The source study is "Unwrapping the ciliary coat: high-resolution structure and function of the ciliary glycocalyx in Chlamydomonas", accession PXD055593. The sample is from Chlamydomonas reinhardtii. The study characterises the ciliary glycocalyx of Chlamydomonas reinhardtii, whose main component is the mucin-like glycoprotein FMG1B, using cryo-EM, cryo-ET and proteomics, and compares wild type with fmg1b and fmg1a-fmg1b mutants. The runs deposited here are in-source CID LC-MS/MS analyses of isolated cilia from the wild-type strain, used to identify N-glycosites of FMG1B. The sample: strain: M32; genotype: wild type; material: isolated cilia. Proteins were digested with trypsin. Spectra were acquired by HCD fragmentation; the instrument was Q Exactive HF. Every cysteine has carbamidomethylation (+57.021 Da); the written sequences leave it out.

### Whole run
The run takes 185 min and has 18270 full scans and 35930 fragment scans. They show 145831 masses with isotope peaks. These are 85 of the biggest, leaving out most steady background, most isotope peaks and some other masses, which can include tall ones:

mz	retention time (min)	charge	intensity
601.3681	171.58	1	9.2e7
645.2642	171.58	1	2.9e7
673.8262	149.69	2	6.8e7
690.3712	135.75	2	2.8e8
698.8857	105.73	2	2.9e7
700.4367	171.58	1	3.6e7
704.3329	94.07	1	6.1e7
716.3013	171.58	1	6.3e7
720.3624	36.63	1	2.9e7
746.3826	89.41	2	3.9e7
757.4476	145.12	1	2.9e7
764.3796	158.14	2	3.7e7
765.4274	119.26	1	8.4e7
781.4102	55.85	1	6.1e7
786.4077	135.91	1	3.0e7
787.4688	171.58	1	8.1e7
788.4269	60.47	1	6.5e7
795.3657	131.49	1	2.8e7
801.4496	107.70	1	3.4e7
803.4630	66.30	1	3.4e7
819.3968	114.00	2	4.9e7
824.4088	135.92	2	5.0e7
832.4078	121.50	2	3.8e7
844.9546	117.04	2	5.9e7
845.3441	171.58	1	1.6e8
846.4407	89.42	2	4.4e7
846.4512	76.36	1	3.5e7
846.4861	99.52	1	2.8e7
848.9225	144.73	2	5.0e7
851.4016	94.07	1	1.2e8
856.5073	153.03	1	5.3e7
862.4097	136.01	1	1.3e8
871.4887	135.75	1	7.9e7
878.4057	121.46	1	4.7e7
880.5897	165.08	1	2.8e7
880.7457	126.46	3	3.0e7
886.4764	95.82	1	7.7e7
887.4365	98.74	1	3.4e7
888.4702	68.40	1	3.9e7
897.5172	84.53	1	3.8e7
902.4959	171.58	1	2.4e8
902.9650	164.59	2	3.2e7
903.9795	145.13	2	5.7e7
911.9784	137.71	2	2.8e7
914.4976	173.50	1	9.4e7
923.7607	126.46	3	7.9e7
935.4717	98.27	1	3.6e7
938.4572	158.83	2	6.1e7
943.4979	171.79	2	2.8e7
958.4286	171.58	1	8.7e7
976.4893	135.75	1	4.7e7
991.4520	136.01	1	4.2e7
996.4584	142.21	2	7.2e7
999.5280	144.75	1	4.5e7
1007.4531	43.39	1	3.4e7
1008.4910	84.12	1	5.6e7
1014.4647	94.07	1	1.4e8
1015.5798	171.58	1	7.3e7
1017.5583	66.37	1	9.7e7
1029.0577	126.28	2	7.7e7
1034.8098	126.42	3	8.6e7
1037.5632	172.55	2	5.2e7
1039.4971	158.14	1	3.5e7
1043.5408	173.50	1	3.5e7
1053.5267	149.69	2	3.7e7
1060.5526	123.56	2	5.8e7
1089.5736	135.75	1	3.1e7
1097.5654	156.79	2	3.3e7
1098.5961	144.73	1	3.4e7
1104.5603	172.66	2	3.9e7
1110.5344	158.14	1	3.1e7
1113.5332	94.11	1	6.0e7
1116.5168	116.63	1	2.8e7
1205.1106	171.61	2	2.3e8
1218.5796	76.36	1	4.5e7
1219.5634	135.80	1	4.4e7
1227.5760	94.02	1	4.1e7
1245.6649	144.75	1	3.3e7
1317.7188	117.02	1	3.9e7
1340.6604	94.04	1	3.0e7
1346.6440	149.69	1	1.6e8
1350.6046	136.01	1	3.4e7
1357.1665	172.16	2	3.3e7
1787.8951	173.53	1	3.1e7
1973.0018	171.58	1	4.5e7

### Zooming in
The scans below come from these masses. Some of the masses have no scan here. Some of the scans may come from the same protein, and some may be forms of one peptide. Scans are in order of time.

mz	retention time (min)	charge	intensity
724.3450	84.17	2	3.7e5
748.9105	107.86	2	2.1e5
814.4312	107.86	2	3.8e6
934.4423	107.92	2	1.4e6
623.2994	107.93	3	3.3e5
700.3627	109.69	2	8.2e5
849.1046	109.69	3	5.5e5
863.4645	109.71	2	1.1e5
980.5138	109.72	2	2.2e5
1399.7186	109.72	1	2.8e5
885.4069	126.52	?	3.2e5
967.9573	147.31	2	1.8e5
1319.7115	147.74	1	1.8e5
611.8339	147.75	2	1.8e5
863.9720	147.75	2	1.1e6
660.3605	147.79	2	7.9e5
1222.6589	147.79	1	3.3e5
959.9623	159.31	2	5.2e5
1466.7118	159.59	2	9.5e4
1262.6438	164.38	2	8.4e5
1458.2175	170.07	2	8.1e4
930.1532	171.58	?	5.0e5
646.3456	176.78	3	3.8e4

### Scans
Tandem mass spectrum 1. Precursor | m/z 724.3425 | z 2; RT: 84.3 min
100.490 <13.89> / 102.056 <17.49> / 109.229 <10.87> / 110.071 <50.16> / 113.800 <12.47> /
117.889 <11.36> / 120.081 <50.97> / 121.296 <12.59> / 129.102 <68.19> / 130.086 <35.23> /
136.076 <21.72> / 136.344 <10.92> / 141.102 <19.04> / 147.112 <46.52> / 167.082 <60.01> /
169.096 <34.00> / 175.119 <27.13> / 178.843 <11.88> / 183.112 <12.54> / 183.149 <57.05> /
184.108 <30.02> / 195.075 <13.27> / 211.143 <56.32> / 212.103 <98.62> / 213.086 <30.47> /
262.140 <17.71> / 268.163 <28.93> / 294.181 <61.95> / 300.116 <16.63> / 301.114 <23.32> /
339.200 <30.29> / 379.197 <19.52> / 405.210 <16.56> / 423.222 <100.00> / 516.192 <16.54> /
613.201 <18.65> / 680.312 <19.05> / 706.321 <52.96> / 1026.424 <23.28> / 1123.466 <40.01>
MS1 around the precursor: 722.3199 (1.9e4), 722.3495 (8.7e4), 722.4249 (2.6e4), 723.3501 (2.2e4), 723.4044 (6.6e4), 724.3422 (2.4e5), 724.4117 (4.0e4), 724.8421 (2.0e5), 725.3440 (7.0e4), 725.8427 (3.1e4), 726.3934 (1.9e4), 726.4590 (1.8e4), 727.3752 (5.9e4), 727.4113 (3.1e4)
Best match: LPNPDSTDNAEFK (0.90)
Annotation:
m/z 147.112: y1+
m/z 294.181: y2+
m/z 423.222: y3+
m/z 1026.424: y9+
m/z 211.143: b2+
m/z 129.102: y1-H2O+
m/z 130.086: y1-NH3+
m/z 405.210: b4-NH3+
m/z 183.149: a2+
m/z 300.116: int(PDS)
m/z 301.114: int(DNA)
m/z 516.192: int(PDSTD)
m/z 102.056: immonium E
m/z 120.081: immonium F

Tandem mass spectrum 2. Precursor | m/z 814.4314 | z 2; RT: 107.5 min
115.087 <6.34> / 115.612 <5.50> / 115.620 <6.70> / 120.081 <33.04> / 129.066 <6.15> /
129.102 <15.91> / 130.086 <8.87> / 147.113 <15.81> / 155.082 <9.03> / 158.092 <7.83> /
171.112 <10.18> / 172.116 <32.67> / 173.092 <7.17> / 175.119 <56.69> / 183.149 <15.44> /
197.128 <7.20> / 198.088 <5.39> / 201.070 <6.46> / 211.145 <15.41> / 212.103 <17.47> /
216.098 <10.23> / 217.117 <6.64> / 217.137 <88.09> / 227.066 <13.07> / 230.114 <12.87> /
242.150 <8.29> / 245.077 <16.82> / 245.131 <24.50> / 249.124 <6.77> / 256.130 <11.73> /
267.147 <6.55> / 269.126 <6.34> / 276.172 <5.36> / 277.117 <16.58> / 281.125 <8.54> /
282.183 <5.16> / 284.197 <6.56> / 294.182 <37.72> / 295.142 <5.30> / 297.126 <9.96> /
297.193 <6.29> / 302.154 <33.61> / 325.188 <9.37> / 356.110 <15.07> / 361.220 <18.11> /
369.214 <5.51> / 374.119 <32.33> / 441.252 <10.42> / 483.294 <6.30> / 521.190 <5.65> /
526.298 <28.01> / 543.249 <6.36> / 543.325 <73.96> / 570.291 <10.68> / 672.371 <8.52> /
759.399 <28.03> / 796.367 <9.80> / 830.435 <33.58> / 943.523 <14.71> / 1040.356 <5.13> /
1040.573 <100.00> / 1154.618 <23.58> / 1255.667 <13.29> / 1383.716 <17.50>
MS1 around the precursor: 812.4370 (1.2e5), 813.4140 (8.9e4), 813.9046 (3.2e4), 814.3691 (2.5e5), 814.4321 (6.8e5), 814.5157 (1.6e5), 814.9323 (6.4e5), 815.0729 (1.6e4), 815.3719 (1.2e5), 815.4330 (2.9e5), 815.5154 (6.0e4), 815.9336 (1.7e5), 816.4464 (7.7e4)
Best match: MIGATNPLASEPGTIR (0.99)
Annotation:
m/z 175.119: y1+
m/z 543.325: y5+
m/z 672.371: y6+
m/z 759.399: y7+
m/z 830.435: y8+
m/z 943.523: y9+
m/z 1040.573: y10+
m/z 1154.618: y11+
m/z 1255.667: y12+
m/z 1383.716: y14+
m/z 245.131: b2+
m/z 302.154: b3+
m/z 158.092: y1-NH3+
m/z 526.298: y5-NH3+
m/z 217.137: a2+
m/z 129.066: int(GA)
m/z 155.082: int(PG)
m/z 171.112: int(IG)
m/z 173.092: int(AT)
m/z 183.149: int(PL-CO)
m/z 198.088: int(TN-H2O)
m/z 211.145: int(PL)
m/z 212.103: int(NP)
m/z 216.098: int(TN)
m/z 230.114: int(GAT)
m/z 242.150: int(IGA)
m/z 256.130: int(PGT)
m/z 282.183: int(PLA)
m/z 325.188: int(NPL)
m/z 369.214: int(PLAS)

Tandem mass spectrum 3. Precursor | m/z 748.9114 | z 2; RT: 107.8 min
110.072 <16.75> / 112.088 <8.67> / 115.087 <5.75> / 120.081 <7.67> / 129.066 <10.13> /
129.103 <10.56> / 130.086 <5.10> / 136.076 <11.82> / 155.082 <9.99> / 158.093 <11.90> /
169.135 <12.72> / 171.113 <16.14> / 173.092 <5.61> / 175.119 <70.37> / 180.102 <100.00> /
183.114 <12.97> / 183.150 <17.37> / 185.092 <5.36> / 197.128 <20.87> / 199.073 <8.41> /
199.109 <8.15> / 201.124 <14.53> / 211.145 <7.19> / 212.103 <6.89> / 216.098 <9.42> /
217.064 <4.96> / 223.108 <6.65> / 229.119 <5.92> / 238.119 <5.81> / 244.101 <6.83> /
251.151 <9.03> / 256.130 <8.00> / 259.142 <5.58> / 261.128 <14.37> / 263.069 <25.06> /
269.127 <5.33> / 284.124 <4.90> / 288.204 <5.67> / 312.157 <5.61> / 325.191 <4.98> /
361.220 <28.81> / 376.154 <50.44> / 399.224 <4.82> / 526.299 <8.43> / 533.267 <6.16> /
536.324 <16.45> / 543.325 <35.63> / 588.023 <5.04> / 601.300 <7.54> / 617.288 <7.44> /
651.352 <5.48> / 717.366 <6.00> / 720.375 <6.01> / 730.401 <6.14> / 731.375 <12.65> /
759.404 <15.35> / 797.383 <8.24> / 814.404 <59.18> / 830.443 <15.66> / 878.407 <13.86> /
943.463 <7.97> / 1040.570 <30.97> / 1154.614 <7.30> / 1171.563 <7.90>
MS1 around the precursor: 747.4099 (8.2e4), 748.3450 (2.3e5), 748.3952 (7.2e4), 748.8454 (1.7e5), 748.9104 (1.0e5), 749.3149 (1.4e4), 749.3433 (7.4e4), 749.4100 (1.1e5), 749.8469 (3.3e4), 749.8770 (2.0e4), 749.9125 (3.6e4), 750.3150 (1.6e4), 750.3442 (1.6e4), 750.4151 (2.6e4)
Against scan 2, this peptide measures about 131.04 Da lighter. The two peak together, so the shorter may have broken off the longer in the ion source. The peaks in common include scan 2's y1+, y5+, y7+, y8+, y10+ and y11+. Moved by the same mass: that scan's b3+ to 171.113 (b2+ here).
Best match: IGATNPLASEPGTIR (0.99)
Annotation:
m/z 175.119: y1+
m/z 288.204: y2+
m/z 543.325: y5+
m/z 759.404: y7+
m/z 830.443: y8+
m/z 1040.570: y10+
m/z 1154.614: y11+
m/z 171.113: b2+
m/z 158.093: y1-NH3+
m/z 526.299: y5-NH3+
m/z 325.191: b4-H2O+
m/z 238.119: int(PGT-H2O)
m/z 256.130: int(PGT)
m/z 284.124: int(EPG)
m/z 112.088: immonium R-NH3

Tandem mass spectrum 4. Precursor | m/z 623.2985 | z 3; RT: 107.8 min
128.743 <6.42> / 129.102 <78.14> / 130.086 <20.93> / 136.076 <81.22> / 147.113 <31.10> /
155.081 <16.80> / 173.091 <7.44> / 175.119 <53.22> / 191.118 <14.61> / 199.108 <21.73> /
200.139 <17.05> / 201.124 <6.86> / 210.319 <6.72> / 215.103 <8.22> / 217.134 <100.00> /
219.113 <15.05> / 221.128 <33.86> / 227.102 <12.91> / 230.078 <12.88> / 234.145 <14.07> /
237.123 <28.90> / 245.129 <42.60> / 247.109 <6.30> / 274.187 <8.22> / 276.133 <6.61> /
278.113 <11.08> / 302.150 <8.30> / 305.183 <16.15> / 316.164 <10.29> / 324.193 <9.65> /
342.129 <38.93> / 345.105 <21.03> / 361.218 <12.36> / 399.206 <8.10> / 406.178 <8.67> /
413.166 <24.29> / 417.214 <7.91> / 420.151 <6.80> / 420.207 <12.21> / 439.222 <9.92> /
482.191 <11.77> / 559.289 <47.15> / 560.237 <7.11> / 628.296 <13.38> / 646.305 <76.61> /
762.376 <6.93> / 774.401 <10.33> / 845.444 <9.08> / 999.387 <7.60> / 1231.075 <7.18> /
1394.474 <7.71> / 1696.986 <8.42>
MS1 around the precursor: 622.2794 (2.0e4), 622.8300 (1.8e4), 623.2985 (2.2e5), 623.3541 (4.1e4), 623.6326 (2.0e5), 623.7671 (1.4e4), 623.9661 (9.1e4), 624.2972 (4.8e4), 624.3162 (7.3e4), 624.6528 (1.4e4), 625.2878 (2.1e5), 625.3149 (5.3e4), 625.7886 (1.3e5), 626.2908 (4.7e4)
Best match: PFATYNDDVAKPEDASK (0.99)
Annotation:
m/z 147.113: y1+
m/z 234.145: y2+
m/z 305.183: y3+
m/z 420.207: y4+
m/z 646.305: y6+
m/z 774.401: y7+
m/z 845.444: y8+
m/z 245.129: b2+
m/z 316.164: b3+
m/z 417.214: b4+
m/z 129.102: y1-H2O+
m/z 130.086: y1-NH3+
m/z 628.296: y6-H2O+
m/z 399.206: b4-H2O+
m/z 217.134: a2+
m/z 155.081: int(AT-H2O)
m/z 173.091: int(AT)
m/z 191.118: int(FA-CO)
m/z 199.108: int(PE-CO)
m/z 200.139: int(AK)
m/z 215.103: int(DV)
m/z 219.113: int(FA)
m/z 227.102: int(PE)
m/z 230.078: int(ND)
m/z 278.113: int(YN)
m/z 342.129: int(PED)
m/z 345.105: int(NDD)
m/z 413.166: int(PEDA)
m/z 136.076: immonium Y

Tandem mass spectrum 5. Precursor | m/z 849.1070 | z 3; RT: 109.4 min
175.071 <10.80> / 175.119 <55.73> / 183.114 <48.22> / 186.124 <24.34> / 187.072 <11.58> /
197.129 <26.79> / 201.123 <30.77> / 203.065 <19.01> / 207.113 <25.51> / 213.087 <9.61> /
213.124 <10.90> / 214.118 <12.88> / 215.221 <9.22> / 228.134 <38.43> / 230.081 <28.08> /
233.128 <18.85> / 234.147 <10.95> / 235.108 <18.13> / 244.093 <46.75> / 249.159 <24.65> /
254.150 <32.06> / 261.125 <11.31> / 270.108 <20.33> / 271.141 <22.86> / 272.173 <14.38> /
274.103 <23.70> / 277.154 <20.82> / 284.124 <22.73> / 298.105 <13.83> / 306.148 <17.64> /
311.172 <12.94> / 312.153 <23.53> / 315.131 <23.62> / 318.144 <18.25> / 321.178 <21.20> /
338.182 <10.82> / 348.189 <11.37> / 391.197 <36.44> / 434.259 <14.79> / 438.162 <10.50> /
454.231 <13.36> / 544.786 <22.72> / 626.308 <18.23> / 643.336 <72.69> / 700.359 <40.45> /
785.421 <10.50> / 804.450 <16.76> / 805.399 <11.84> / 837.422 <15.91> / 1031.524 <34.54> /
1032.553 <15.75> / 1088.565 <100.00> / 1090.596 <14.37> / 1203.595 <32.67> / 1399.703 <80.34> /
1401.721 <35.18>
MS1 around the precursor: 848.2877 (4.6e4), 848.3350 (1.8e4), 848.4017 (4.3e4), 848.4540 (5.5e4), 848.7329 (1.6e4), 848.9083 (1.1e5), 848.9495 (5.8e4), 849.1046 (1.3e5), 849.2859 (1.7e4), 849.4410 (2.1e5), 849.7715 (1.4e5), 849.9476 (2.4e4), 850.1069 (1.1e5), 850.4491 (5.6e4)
Best match: LSADQAAYINVPVDGPYKPAHYR (0.90)
Annotation:
m/z 175.119: y1+
m/z 338.182: y2+
m/z 643.336: y5+
m/z 1088.565: y9+
m/z 544.786: y9++
m/z 1203.595: y10+
m/z 1399.703: y12+
m/z 700.359: y12++
m/z 201.123: b2+
m/z 626.308: y5-NH3+
m/z 183.114: b2-H2O+
m/z 254.150: b3-H2O+
m/z 186.124: int(NV-CO)
m/z 187.072: int(AD)
m/z 197.129: int(VP)
m/z 207.113: int(AY-CO)
m/z 214.118: int(NV)
m/z 228.134: int(IN)
m/z 233.128: int(PY-CO)
m/z 235.108: int(AY)
m/z 244.093: int(DQ)
m/z 249.159: int(YI-CO)
m/z 261.125: int(PY)
m/z 270.108: int(DGP)
m/z 271.141: int(QAA)
m/z 274.103: int(SAD)
m/z 277.154: int(YI)
m/z 311.172: int(NVP)
m/z 312.153: int(PVD)
m/z 315.131: int(ADQ)
m/z 318.144: int(GPY)
m/z 348.189: int(AYI)
m/z 391.197: int(YIN)

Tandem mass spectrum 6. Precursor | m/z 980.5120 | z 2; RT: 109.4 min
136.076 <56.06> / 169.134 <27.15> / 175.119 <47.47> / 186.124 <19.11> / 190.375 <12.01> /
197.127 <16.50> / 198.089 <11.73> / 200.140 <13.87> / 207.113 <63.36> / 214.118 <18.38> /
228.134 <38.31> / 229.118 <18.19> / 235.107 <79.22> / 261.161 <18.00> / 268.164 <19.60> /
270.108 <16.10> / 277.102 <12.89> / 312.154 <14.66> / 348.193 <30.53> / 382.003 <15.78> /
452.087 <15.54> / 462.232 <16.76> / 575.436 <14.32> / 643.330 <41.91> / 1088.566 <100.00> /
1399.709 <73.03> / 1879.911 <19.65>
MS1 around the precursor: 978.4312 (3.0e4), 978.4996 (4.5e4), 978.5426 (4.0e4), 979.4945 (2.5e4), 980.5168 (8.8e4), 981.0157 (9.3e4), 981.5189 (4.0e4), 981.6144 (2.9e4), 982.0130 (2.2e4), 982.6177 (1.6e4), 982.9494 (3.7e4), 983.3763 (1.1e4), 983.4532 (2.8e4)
Compared with scan 5, the neutral mass is about 585.29 Da lighter. The two peak together, so the shorter may have broken off the longer in the ion source. Recurring here: scan 5's y1+, y5+, y9+ and y12+.
Best match: AYINVPVDGPYKPAHYR (0.90)
Annotation:
m/z 175.119: y1+
m/z 643.330: y5+
m/z 1088.566: y9+
m/z 1399.709: y12+
m/z 235.107: b2+
m/z 348.193: b3+
m/z 462.232: b4+
m/z 207.113: a2+
m/z 169.134: int(VP-CO)
m/z 186.124: int(NV-CO)
m/z 197.127: int(VP)
m/z 200.140: int(IN-CO)
m/z 214.118: int(NV)
m/z 228.134: int(IN)
m/z 270.108: int(DGP)
m/z 312.154: int(PVD)
m/z 136.076: immonium Y

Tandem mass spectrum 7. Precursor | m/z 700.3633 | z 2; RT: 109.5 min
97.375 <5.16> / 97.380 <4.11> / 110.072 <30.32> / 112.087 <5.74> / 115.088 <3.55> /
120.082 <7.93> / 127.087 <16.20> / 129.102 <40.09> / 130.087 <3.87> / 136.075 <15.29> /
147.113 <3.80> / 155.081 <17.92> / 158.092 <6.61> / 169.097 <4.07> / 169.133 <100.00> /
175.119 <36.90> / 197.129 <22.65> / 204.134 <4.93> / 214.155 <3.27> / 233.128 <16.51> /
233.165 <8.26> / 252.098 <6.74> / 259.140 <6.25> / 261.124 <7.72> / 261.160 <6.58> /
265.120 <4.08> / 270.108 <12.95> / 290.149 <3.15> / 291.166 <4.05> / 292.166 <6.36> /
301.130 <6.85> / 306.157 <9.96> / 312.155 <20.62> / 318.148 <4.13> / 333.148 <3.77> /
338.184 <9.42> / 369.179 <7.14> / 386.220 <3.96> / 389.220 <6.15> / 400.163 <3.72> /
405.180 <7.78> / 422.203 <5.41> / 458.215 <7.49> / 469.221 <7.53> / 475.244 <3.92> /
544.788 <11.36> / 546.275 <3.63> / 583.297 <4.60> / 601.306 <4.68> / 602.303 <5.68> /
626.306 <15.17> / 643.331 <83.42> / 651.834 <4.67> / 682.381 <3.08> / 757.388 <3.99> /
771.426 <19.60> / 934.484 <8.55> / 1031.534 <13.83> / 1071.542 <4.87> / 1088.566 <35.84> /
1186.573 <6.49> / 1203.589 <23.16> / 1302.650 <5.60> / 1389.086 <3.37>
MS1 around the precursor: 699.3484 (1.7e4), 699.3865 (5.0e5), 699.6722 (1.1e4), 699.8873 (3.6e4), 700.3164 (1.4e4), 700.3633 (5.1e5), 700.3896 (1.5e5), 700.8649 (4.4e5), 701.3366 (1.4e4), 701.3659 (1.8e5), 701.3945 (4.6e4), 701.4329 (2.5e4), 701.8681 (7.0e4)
Against scan 6, this peptide measures about 560.30 Da lighter. The two peak together, so the shorter may have broken off the longer in the ion source. Recurring here: that scan's y1+, y5+ and y9+.
Best match: PVDGPYKPAHYR (0.99)
Annotation:
m/z 175.119: y1+
m/z 338.184: y2+
m/z 475.244: y3+
m/z 546.275: y4+
m/z 643.331: y5+
m/z 771.426: y6+
m/z 386.220: y6++
m/z 934.484: y7+
m/z 1031.534: y8+
m/z 1088.566: y9+
m/z 544.788: y9++
m/z 1203.589: y10+
m/z 602.303: y10++
m/z 1302.650: y11+
m/z 651.834: y11++
m/z 197.129: b2+
m/z 312.155: b3+
m/z 369.179: b4+
m/z 757.388: b7+
m/z 158.092: y1-NH3+
m/z 458.215: y3-NH3+
m/z 626.306: y5-NH3+
m/z 1071.542: y9-NH3+
m/z 1186.573: y10-NH3+
m/z 169.133: a2+
m/z 127.087: int(GP-CO)
m/z 155.081: int(GP)
m/z 169.097: int(PA)
m/z 233.128: int(PY-CO)
m/z 261.124: int(PY)
m/z 270.108: int(DGP)
m/z 292.166: int(YK)
m/z 301.130: int(HY)
m/z 306.157: int(PAH)
m/z 389.220: int(PYK)
m/z 469.221: int(PAHY)
m/z 110.072: immonium H
m/z 112.087: immonium R-NH3
m/z 136.075: immonium Y

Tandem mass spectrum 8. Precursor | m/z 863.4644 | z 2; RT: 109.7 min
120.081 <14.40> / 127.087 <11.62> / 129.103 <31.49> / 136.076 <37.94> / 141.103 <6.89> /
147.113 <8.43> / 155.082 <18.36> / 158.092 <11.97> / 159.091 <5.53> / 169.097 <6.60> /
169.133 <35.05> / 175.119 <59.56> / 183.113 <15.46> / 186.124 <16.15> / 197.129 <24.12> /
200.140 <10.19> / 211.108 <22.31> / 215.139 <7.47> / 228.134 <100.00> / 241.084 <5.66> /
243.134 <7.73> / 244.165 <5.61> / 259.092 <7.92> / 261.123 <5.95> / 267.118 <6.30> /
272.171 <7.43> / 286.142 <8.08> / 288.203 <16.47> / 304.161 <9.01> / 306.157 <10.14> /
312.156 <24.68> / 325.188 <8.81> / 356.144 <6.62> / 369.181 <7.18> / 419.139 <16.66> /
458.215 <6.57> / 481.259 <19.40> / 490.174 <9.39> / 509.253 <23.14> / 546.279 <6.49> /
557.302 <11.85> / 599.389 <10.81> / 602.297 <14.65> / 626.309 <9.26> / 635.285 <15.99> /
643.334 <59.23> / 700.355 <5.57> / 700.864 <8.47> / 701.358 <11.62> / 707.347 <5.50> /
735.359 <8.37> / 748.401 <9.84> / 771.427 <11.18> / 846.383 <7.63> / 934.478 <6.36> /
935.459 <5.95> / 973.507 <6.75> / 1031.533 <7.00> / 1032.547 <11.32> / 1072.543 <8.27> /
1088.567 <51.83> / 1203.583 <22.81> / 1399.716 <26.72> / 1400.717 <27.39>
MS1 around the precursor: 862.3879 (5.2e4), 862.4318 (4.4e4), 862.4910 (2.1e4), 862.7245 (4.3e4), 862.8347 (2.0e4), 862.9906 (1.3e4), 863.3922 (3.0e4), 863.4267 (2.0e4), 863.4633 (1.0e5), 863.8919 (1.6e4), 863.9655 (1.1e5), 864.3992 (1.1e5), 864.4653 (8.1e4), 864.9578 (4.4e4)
Compared with scan 6, this peptide measures about 234.10 Da lighter. The two peak together, so the shorter may have broken off the longer in the ion source. Recurring here: scan 6's y1+, y5+, y9+ and y12+. Shifted by that mass: scan 6's b4+ to 228.134 (b2+ here).
Best match: INVPVDGPYKPAHYR (0.99)
Annotation:
m/z 175.119: y1+
m/z 546.279: y4+
m/z 643.334: y5+
m/z 771.427: y6+
m/z 934.478: y7+
m/z 1031.533: y8+
m/z 1088.567: y9+
m/z 1203.583: y10+
m/z 602.297: y10++
m/z 1399.716: y12+
m/z 700.355: y12++
m/z 228.134: b2+
m/z 158.092: y1-NH3+
m/z 458.215: y3-NH3+
m/z 626.309: y5-NH3+
m/z 211.108: b2-NH3+
m/z 200.140: a2+
m/z 127.087: int(GP-CO)
m/z 141.103: int(PA-CO)
m/z 155.082: int(GP)
m/z 169.097: int(PA)
m/z 169.133: int(VP-CO)
m/z 197.129: int(VP)
m/z 261.123: int(PY)
m/z 306.157: int(PAH)
m/z 312.156: int(PVD)
m/z 136.076: immonium Y
m/z 700.864: y12++ isotope
m/z 1400.717: y12+ isotope

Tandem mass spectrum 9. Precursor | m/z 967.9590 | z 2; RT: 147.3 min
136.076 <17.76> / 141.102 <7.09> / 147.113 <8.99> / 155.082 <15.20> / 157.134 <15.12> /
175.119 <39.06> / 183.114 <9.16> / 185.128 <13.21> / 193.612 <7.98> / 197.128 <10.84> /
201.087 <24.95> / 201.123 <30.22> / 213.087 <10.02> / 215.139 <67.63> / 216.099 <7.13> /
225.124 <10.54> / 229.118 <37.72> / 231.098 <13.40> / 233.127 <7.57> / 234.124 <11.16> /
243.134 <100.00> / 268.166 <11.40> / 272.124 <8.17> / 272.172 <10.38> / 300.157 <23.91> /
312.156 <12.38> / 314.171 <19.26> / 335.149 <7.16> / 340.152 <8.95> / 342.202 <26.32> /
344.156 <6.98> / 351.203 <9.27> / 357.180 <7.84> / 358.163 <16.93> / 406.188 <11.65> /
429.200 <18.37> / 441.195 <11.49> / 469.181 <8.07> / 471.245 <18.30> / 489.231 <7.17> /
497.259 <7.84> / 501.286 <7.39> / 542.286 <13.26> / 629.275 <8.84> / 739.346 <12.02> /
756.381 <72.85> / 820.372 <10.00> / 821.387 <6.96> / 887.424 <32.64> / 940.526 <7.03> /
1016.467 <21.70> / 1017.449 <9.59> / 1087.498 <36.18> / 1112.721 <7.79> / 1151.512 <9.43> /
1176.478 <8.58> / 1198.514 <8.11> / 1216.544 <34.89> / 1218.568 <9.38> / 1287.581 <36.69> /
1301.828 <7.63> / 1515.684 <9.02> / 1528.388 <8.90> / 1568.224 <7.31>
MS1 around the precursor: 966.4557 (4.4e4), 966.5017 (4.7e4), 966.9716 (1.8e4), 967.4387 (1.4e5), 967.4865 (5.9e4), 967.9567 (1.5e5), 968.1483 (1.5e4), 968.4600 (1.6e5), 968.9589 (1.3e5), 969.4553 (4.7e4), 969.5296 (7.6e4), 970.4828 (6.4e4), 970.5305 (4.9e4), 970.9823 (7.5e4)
Best match: LEIDLAEAEMPGLM(+15.99)ACR (0.65); LEIDLAEAEM(+15.99)PGLMACR (0.25)
Positional isomers that this scan does not fully resolve.
Annotation under the best match:
m/z 175.119: y1+
m/z 335.149: y2+
m/z 406.188: y3+
m/z 1151.512: y10+
m/z 243.134: b2+
m/z 471.245: b4+
m/z 756.381: y7-CH4SO+
m/z 887.424: y8-CH4SO+
m/z 1016.467: y9-CH4SO+
m/z 1087.498: y10-CH4SO+
m/z 1216.544: y11-CH4SO+
m/z 1287.581: y12-CH4SO+
m/z 225.124: b2-H2O+
m/z 215.139: a2+
m/z 268.166: int(PGL)
m/z 272.124: int(AEA)
m/z 300.157: int(DLA)
m/z 314.171: int(LAE)
m/z 340.152: int(EID-H2O)
m/z 342.202: int(IDL)
m/z 358.163: int(EID)
m/z 429.200: int(DLAE)

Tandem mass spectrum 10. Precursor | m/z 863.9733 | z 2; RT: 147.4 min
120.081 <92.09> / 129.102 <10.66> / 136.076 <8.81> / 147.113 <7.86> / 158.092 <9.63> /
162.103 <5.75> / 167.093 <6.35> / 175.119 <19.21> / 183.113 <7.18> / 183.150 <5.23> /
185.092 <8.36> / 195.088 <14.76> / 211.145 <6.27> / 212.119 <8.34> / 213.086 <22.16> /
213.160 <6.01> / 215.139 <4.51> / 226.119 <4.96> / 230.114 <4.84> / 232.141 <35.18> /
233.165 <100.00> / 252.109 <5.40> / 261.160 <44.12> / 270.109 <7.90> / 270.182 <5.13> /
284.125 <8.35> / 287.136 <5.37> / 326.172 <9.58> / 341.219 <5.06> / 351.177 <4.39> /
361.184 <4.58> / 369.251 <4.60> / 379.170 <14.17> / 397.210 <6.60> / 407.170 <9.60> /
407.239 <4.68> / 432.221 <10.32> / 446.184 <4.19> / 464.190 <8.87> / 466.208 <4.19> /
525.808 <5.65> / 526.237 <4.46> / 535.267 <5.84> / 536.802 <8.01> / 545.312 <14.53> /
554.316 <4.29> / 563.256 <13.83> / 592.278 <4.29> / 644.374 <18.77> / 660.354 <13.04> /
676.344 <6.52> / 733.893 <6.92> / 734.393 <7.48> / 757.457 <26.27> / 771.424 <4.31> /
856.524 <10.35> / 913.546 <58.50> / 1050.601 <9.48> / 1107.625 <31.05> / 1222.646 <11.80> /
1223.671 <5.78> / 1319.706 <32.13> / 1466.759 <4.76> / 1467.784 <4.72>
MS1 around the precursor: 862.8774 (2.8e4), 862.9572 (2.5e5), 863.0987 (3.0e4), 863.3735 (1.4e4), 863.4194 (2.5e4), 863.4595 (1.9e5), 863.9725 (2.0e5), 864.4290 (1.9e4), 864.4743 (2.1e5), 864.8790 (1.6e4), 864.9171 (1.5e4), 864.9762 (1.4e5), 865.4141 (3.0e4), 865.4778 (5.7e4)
Best match: FIFPDGHGVIVLAEGR (0.99)
Annotation:
m/z 175.119: y1+
m/z 232.141: y2+
m/z 361.184: y3+
m/z 432.221: y4+
m/z 545.312: y5+
m/z 644.374: y6+
m/z 757.457: y7+
m/z 856.524: y8+
m/z 913.546: y9+
m/z 1050.601: y10+
m/z 525.808: y10++
m/z 1107.625: y11+
m/z 554.316: y11++
m/z 1222.646: y12+
m/z 1319.706: y13+
m/z 660.354: y13++
m/z 1466.759: y14+
m/z 733.893: y14++
m/z 261.160: b2+
m/z 158.092: y1-NH3+
m/z 233.165: a2+
m/z 167.093: int(GH-CO)
m/z 185.092: int(PD-CO)
m/z 195.088: int(GH)
m/z 213.086: int(PD)
m/z 213.160: int(VI)
m/z 252.109: int(GHG)
m/z 270.109: int(PDG)
m/z 270.182: int(GVI)
m/z 351.177: int(GHGV)
m/z 369.251: int(GVIV)
m/z 407.170: int(PDGH)
m/z 407.239: int(HGVI)
m/z 464.190: int(PDGHG)
m/z 563.256: int(PDGHGV)
m/z 120.081: immonium F
m/z 734.393: y14++ isotope

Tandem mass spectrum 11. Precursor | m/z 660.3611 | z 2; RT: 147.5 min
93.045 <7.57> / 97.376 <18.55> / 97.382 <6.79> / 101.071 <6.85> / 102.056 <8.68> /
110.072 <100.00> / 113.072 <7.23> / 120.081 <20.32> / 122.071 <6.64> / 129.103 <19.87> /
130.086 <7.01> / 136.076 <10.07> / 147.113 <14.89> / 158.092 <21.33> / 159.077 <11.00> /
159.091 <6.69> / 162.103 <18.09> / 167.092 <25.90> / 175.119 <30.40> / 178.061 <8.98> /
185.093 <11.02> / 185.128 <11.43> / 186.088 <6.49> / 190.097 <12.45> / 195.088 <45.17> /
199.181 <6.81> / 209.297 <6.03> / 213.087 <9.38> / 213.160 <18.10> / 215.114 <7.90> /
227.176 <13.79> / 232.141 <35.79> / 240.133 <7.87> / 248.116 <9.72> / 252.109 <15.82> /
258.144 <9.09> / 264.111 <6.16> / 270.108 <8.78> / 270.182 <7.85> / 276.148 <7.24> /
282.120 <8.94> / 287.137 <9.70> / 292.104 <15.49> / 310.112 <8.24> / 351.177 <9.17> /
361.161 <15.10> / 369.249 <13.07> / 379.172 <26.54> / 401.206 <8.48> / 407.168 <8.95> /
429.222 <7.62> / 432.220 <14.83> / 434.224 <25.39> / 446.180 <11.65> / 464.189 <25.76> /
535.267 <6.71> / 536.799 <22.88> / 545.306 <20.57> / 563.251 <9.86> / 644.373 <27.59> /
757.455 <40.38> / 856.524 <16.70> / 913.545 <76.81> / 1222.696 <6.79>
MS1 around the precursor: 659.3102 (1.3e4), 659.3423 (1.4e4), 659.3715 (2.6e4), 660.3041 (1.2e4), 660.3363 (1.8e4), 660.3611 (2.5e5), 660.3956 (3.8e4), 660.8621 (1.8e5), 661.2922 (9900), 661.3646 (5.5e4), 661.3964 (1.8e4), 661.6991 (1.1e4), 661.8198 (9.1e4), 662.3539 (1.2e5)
Against scan 10, this peptide measures about 407.22 Da lighter. Recurring here: scan 10's y1+, y2+, y4+, y5+, y6+, y7+, y8+ and y9+.
Best match: PDGHGVIVLAEGR (0.99)
Annotation:
m/z 175.119: y1+
m/z 232.141: y2+
m/z 432.220: y4+
m/z 545.306: y5+
m/z 644.373: y6+
m/z 757.455: y7+
m/z 856.524: y8+
m/z 913.545: y9+
m/z 213.087: b2+
m/z 270.108: b3+
m/z 407.168: b4+
m/z 464.189: b5+
m/z 158.092: y1-NH3+
m/z 215.114: y2-NH3+
m/z 446.180: b5-H2O+
m/z 185.093: a2+
m/z 379.172: a4+
m/z 167.092: int(GH-CO)
m/z 185.128: int(LA)
m/z 195.088: int(GH)
m/z 213.160: int(VI)
m/z 252.109: int(GHG)
m/z 270.182: int(GVI)
m/z 310.112: int(DGH)
m/z 351.177: int(GHGV)
m/z 369.249: int(GVIV)
m/z 102.056: immonium E
m/z 110.072: immonium H

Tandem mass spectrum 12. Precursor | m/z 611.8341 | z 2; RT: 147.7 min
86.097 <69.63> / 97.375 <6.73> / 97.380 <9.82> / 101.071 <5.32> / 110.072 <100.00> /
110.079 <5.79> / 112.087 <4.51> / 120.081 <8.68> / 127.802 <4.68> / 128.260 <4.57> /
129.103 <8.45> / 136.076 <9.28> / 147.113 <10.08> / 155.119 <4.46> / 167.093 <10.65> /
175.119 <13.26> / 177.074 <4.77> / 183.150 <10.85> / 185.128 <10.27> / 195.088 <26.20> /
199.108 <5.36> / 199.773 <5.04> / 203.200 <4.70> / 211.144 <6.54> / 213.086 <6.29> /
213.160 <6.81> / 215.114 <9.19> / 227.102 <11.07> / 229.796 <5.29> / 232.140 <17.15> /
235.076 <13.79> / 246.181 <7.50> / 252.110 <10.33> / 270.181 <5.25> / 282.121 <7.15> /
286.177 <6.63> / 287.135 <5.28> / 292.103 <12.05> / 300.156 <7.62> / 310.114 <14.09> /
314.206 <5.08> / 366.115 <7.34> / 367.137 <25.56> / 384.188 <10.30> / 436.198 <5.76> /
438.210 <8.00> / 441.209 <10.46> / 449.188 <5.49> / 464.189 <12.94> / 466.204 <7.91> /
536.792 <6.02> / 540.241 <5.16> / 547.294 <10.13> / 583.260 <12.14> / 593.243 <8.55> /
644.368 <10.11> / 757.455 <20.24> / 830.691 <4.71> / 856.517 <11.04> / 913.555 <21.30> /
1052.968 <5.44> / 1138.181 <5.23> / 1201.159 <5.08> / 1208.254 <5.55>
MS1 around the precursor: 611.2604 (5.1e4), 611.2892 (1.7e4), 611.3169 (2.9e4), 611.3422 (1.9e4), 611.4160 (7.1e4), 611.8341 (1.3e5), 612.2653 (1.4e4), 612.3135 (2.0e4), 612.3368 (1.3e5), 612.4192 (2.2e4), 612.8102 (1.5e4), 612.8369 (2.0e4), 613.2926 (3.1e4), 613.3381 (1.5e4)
Compared with scan 11, this peptide measures about 97.05 Da lighter. The peaks in common include that scan's y1+, y2+, y6+, y7+ and y8+. Moved by the same mass: that scan's b4+ to 310.114 (b3+ here), b5+ to 367.137 (b4+ here).
Best match: DGHGVIVLAEGR (0.99)
Annotation:
m/z 175.119: y1+
m/z 232.140: y2+
m/z 644.368: y6+
m/z 757.455: y7+
m/z 856.517: y8+
m/z 310.114: b3+
m/z 367.137: b4+
m/z 466.204: b5+
m/z 215.114: y2-NH3+
m/z 292.103: b3-H2O+
m/z 282.121: a3+
m/z 438.210: a5+
m/z 167.093: int(GH-CO)
m/z 185.128: int(LA)
m/z 195.088: int(GH)
m/z 213.160: int(VI)
m/z 252.110: int(GHG)
m/z 270.181: int(GVI)
m/z 86.097: immonium L/I
m/z 110.072: immonium H
m/z 112.087: immonium R-NH3

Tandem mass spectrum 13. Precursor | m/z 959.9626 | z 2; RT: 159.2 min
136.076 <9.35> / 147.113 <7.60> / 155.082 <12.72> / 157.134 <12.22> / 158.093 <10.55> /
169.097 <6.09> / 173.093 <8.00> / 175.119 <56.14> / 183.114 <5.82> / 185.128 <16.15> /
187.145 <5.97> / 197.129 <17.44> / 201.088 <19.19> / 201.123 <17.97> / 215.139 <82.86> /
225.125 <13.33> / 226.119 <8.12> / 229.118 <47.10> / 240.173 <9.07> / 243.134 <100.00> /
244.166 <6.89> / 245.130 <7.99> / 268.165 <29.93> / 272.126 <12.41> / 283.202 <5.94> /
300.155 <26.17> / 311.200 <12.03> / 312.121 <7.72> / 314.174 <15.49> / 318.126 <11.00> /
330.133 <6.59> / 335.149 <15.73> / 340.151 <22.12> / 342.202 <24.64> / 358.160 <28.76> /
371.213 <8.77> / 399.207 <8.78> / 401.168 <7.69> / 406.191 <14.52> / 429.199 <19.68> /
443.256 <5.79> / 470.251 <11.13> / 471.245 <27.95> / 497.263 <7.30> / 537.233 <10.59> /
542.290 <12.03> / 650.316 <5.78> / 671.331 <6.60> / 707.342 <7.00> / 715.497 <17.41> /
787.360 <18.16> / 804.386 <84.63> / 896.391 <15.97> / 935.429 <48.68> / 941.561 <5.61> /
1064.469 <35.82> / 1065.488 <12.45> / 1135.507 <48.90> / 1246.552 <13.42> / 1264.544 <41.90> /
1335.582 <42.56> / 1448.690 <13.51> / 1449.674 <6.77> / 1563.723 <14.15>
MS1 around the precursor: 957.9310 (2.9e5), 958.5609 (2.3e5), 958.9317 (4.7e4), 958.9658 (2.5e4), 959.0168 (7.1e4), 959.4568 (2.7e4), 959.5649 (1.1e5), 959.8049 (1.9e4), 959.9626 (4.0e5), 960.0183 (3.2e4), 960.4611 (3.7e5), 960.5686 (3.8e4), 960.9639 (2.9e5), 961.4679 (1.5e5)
Best match: LEIDLAEAEMPGLMACR (0.99)
Annotation:
m/z 175.119: y1+
m/z 335.149: y2+
m/z 406.191: y3+
m/z 537.233: y4+
m/z 650.316: y5+
m/z 707.342: y6+
m/z 804.386: y7+
m/z 935.429: y8+
m/z 1064.469: y9+
m/z 1135.507: y10+
m/z 1264.544: y11+
m/z 1335.582: y12+
m/z 1448.690: y13+
m/z 1563.723: y14+
m/z 243.134: b2+
m/z 471.245: b4+
m/z 158.093: y1-NH3+
m/z 318.126: y2-NH3+
m/z 787.360: y7-NH3+
m/z 1246.552: y11-H2O+
m/z 225.125: b2-H2O+
m/z 215.139: a2+
m/z 155.082: int(PG)
m/z 157.134: int(LA-CO)
m/z 173.093: int(AE-CO)
m/z 185.128: int(LA)
m/z 201.088: int(AE)
m/z 201.123: int(ID-CO)
m/z 229.118: int(ID)
m/z 245.130: int(LM)
m/z 268.165: int(PGL)
m/z 272.126: int(AEA)
m/z 300.155: int(DLA)
m/z 312.121: int(EAE-H2O)
m/z 314.174: int(LAE)
m/z 330.133: int(EAE)
m/z 340.151: int(EID-H2O)
m/z 342.202: int(IDL)
m/z 358.160: int(EID)
m/z 399.207: int(MPGL)
m/z 401.168: int(AEAE)
m/z 429.199: int(DLAE)

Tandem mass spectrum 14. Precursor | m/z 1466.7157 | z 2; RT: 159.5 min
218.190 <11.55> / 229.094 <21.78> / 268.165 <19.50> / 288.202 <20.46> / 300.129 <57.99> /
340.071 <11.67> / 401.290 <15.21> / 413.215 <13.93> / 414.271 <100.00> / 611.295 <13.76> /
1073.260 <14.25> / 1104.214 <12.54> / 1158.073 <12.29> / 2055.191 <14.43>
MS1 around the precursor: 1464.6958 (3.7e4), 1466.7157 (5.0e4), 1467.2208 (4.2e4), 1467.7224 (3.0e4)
Best match: NNAIVGNIGHFDNEVDM(+15.99)AGLYAWPGIK picked at isotope +1 (0.50); NNAIVGNIGHFDN(+0.98)EVDM(+15.99)AGLYAWPGIK (0.05)
The extra dalton could be deamidation or an isotope peak.
Annotation under the best match:
m/z 414.271: y4+
m/z 229.094: b2+
m/z 300.129: b3+
m/z 413.215: b4+
m/z 268.165: int(PGI)

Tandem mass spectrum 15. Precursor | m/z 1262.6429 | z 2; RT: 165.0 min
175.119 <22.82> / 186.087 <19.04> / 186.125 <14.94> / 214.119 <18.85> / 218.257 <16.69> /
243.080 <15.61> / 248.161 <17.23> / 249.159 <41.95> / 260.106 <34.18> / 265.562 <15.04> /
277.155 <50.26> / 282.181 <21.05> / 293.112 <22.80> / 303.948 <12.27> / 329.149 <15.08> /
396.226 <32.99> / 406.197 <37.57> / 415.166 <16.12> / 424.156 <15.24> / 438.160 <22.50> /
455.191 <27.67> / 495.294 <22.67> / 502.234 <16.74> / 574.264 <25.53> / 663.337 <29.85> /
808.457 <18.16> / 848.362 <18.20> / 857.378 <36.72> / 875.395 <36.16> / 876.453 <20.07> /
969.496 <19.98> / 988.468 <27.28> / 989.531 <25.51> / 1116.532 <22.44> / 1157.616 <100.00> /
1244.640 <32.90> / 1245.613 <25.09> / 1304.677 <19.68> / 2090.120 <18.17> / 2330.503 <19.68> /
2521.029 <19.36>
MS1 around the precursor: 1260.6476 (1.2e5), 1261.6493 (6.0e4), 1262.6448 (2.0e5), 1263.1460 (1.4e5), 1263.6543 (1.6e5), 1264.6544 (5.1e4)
Best match: LYEMQANGSLLFPAINVNDSVTK (0.90)
Annotation:
m/z 248.161: y2+
m/z 663.337: y6+
m/z 876.453: y8+
m/z 989.531: y9+
m/z 1157.616: y11+
m/z 1304.677: y12+
m/z 277.155: b2+
m/z 406.197: b3+
m/z 249.159: a2+
m/z 282.181: int(PAI)
m/z 329.149: int(VND)
m/z 396.226: int(PAIN)
m/z 424.156: int(YEM)
m/z 495.294: int(PAINV)

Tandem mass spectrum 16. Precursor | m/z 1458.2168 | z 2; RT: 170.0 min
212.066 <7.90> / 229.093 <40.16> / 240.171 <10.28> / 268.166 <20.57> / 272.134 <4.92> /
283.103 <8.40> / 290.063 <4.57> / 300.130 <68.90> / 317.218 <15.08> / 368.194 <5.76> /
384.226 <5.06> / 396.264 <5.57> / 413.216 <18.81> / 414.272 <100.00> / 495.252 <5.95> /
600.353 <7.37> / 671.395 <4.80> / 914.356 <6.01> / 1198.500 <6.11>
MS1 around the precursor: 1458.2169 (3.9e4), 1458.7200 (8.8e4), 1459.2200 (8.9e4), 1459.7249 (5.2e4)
Best match: NNAIVGNIGHFDNEVDMAGLYAWPGIK (0.90)
Annotation:
m/z 317.218: y3+
m/z 414.272: y4+
m/z 600.353: y5+
m/z 671.395: y6+
m/z 229.093: b2+
m/z 300.130: b3+
m/z 413.216: b4+
m/z 396.264: y4-H2O+
m/z 212.066: b2-NH3+
m/z 283.103: b3-NH3+
m/z 495.252: b5-NH3+
m/z 272.134: a3+
m/z 268.166: int(PGI)
m/z 384.226: int(IVGN)

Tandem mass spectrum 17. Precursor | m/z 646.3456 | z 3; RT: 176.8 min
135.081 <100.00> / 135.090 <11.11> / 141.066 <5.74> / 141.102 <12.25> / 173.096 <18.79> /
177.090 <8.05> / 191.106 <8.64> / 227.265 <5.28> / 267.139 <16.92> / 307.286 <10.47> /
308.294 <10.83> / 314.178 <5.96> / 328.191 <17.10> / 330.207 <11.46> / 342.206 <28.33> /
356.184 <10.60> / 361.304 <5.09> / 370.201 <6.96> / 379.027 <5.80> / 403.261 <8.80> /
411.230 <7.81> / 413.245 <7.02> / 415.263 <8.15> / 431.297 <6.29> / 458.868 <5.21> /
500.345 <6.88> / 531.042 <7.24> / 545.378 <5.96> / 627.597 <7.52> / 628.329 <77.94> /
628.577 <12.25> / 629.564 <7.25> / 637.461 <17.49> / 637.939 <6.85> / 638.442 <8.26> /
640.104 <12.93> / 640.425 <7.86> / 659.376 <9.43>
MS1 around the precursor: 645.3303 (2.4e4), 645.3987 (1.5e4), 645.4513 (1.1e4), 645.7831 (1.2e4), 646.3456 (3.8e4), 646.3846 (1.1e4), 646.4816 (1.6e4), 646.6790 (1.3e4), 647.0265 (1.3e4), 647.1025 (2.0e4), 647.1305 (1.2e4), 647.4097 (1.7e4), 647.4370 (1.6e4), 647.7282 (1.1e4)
Best match: SLDGRVSGGLAAPQPAESPK (0.25)
Annotation:
m/z 628.329: b6+

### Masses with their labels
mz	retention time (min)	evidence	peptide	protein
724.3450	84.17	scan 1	LPNPDSTDNAEFK	Adenosylhomocysteinase (A8IXE0)
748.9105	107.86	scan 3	IGATNPLASEPGTIR	Nucleoside diphosphate kinase (A8J9H8)
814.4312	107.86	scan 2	MIGATNPLASEPGTIR	Nucleoside diphosphate kinase (A8J9H8)
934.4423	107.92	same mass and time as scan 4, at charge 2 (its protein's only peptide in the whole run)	PFATYNDDVAKPEDASK	Uncharacterized protein (A0A2K3DGZ5) (rests on one peptide)
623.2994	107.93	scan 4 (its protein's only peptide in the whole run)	PFATYNDDVAKPEDASK	Uncharacterized protein (A0A2K3DGZ5) (rests on one peptide)
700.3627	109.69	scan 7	PVDGPYKPAHYR	Adenosylhomocysteinase (A8IXE0)
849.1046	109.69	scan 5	LSADQAAYINVPVDGPYKPAHYR	Adenosylhomocysteinase (A8IXE0)
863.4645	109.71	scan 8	INVPVDGPYKPAHYR	Adenosylhomocysteinase (A8IXE0)
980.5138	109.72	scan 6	AYINVPVDGPYKPAHYR	Adenosylhomocysteinase (A8IXE0)
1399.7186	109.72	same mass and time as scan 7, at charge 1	PVDGPYKPAHYR	Adenosylhomocysteinase (A8IXE0)
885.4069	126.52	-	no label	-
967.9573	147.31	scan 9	LEIDLAEAEMPGLM(+15.99)ACR (site uncertain)	Adenosylhomocysteinase (A8IXE0)
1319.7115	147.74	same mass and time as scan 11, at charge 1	PDGHGVIVLAEGR	Adenosylhomocysteinase (A8IXE0)
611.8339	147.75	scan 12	DGHGVIVLAEGR	Adenosylhomocysteinase (A8IXE0)
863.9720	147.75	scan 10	FIFPDGHGVIVLAEGR	Adenosylhomocysteinase (A8IXE0)
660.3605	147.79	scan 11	PDGHGVIVLAEGR	Adenosylhomocysteinase (A8IXE0)
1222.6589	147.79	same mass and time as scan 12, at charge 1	DGHGVIVLAEGR	Adenosylhomocysteinase (A8IXE0)
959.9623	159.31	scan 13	LEIDLAEAEMPGLMACR	Adenosylhomocysteinase (A8IXE0)
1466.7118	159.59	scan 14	NNAIVGNIGHFDNEVDM(+15.99)AGLYAWPGIK picked at isotope +1 (only a guess)	Adenosylhomocysteinase (A8IXE0), if the peptide is right
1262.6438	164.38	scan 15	LYEMQANGSLLFPAINVNDSVTK	Adenosylhomocysteinase (A8IXE0)
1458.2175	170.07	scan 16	NNAIVGNIGHFDNEVDMAGLYAWPGIK	Adenosylhomocysteinase (A8IXE0)
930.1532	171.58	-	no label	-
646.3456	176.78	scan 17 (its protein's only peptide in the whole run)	SLDGRVSGGLAAPQPAESPK (only a guess)	PFU domain-containing protein (A0A2K3DZQ6), if the peptide is right (rests on one peptide)

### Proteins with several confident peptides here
- Scans 1, 5, 6, 7, 8, 9, 10, 11, 12, 13, 15 and 16: 11 peptides of Adenosylhomocysteinase (CHLRE_03g204250v5, A8IXE0). These scans cover residues 26-42, 162-174, 212-234, 340-366, 377-392 and 460-482 of its 483 residues. Scan 14 may belong here too.
- Scans 2 and 3: 2 peptides of Nucleoside diphosphate kinase (CHLRE_16g650550v5, A8J9H8). These scans cover residues 89-104 of its 150 residues.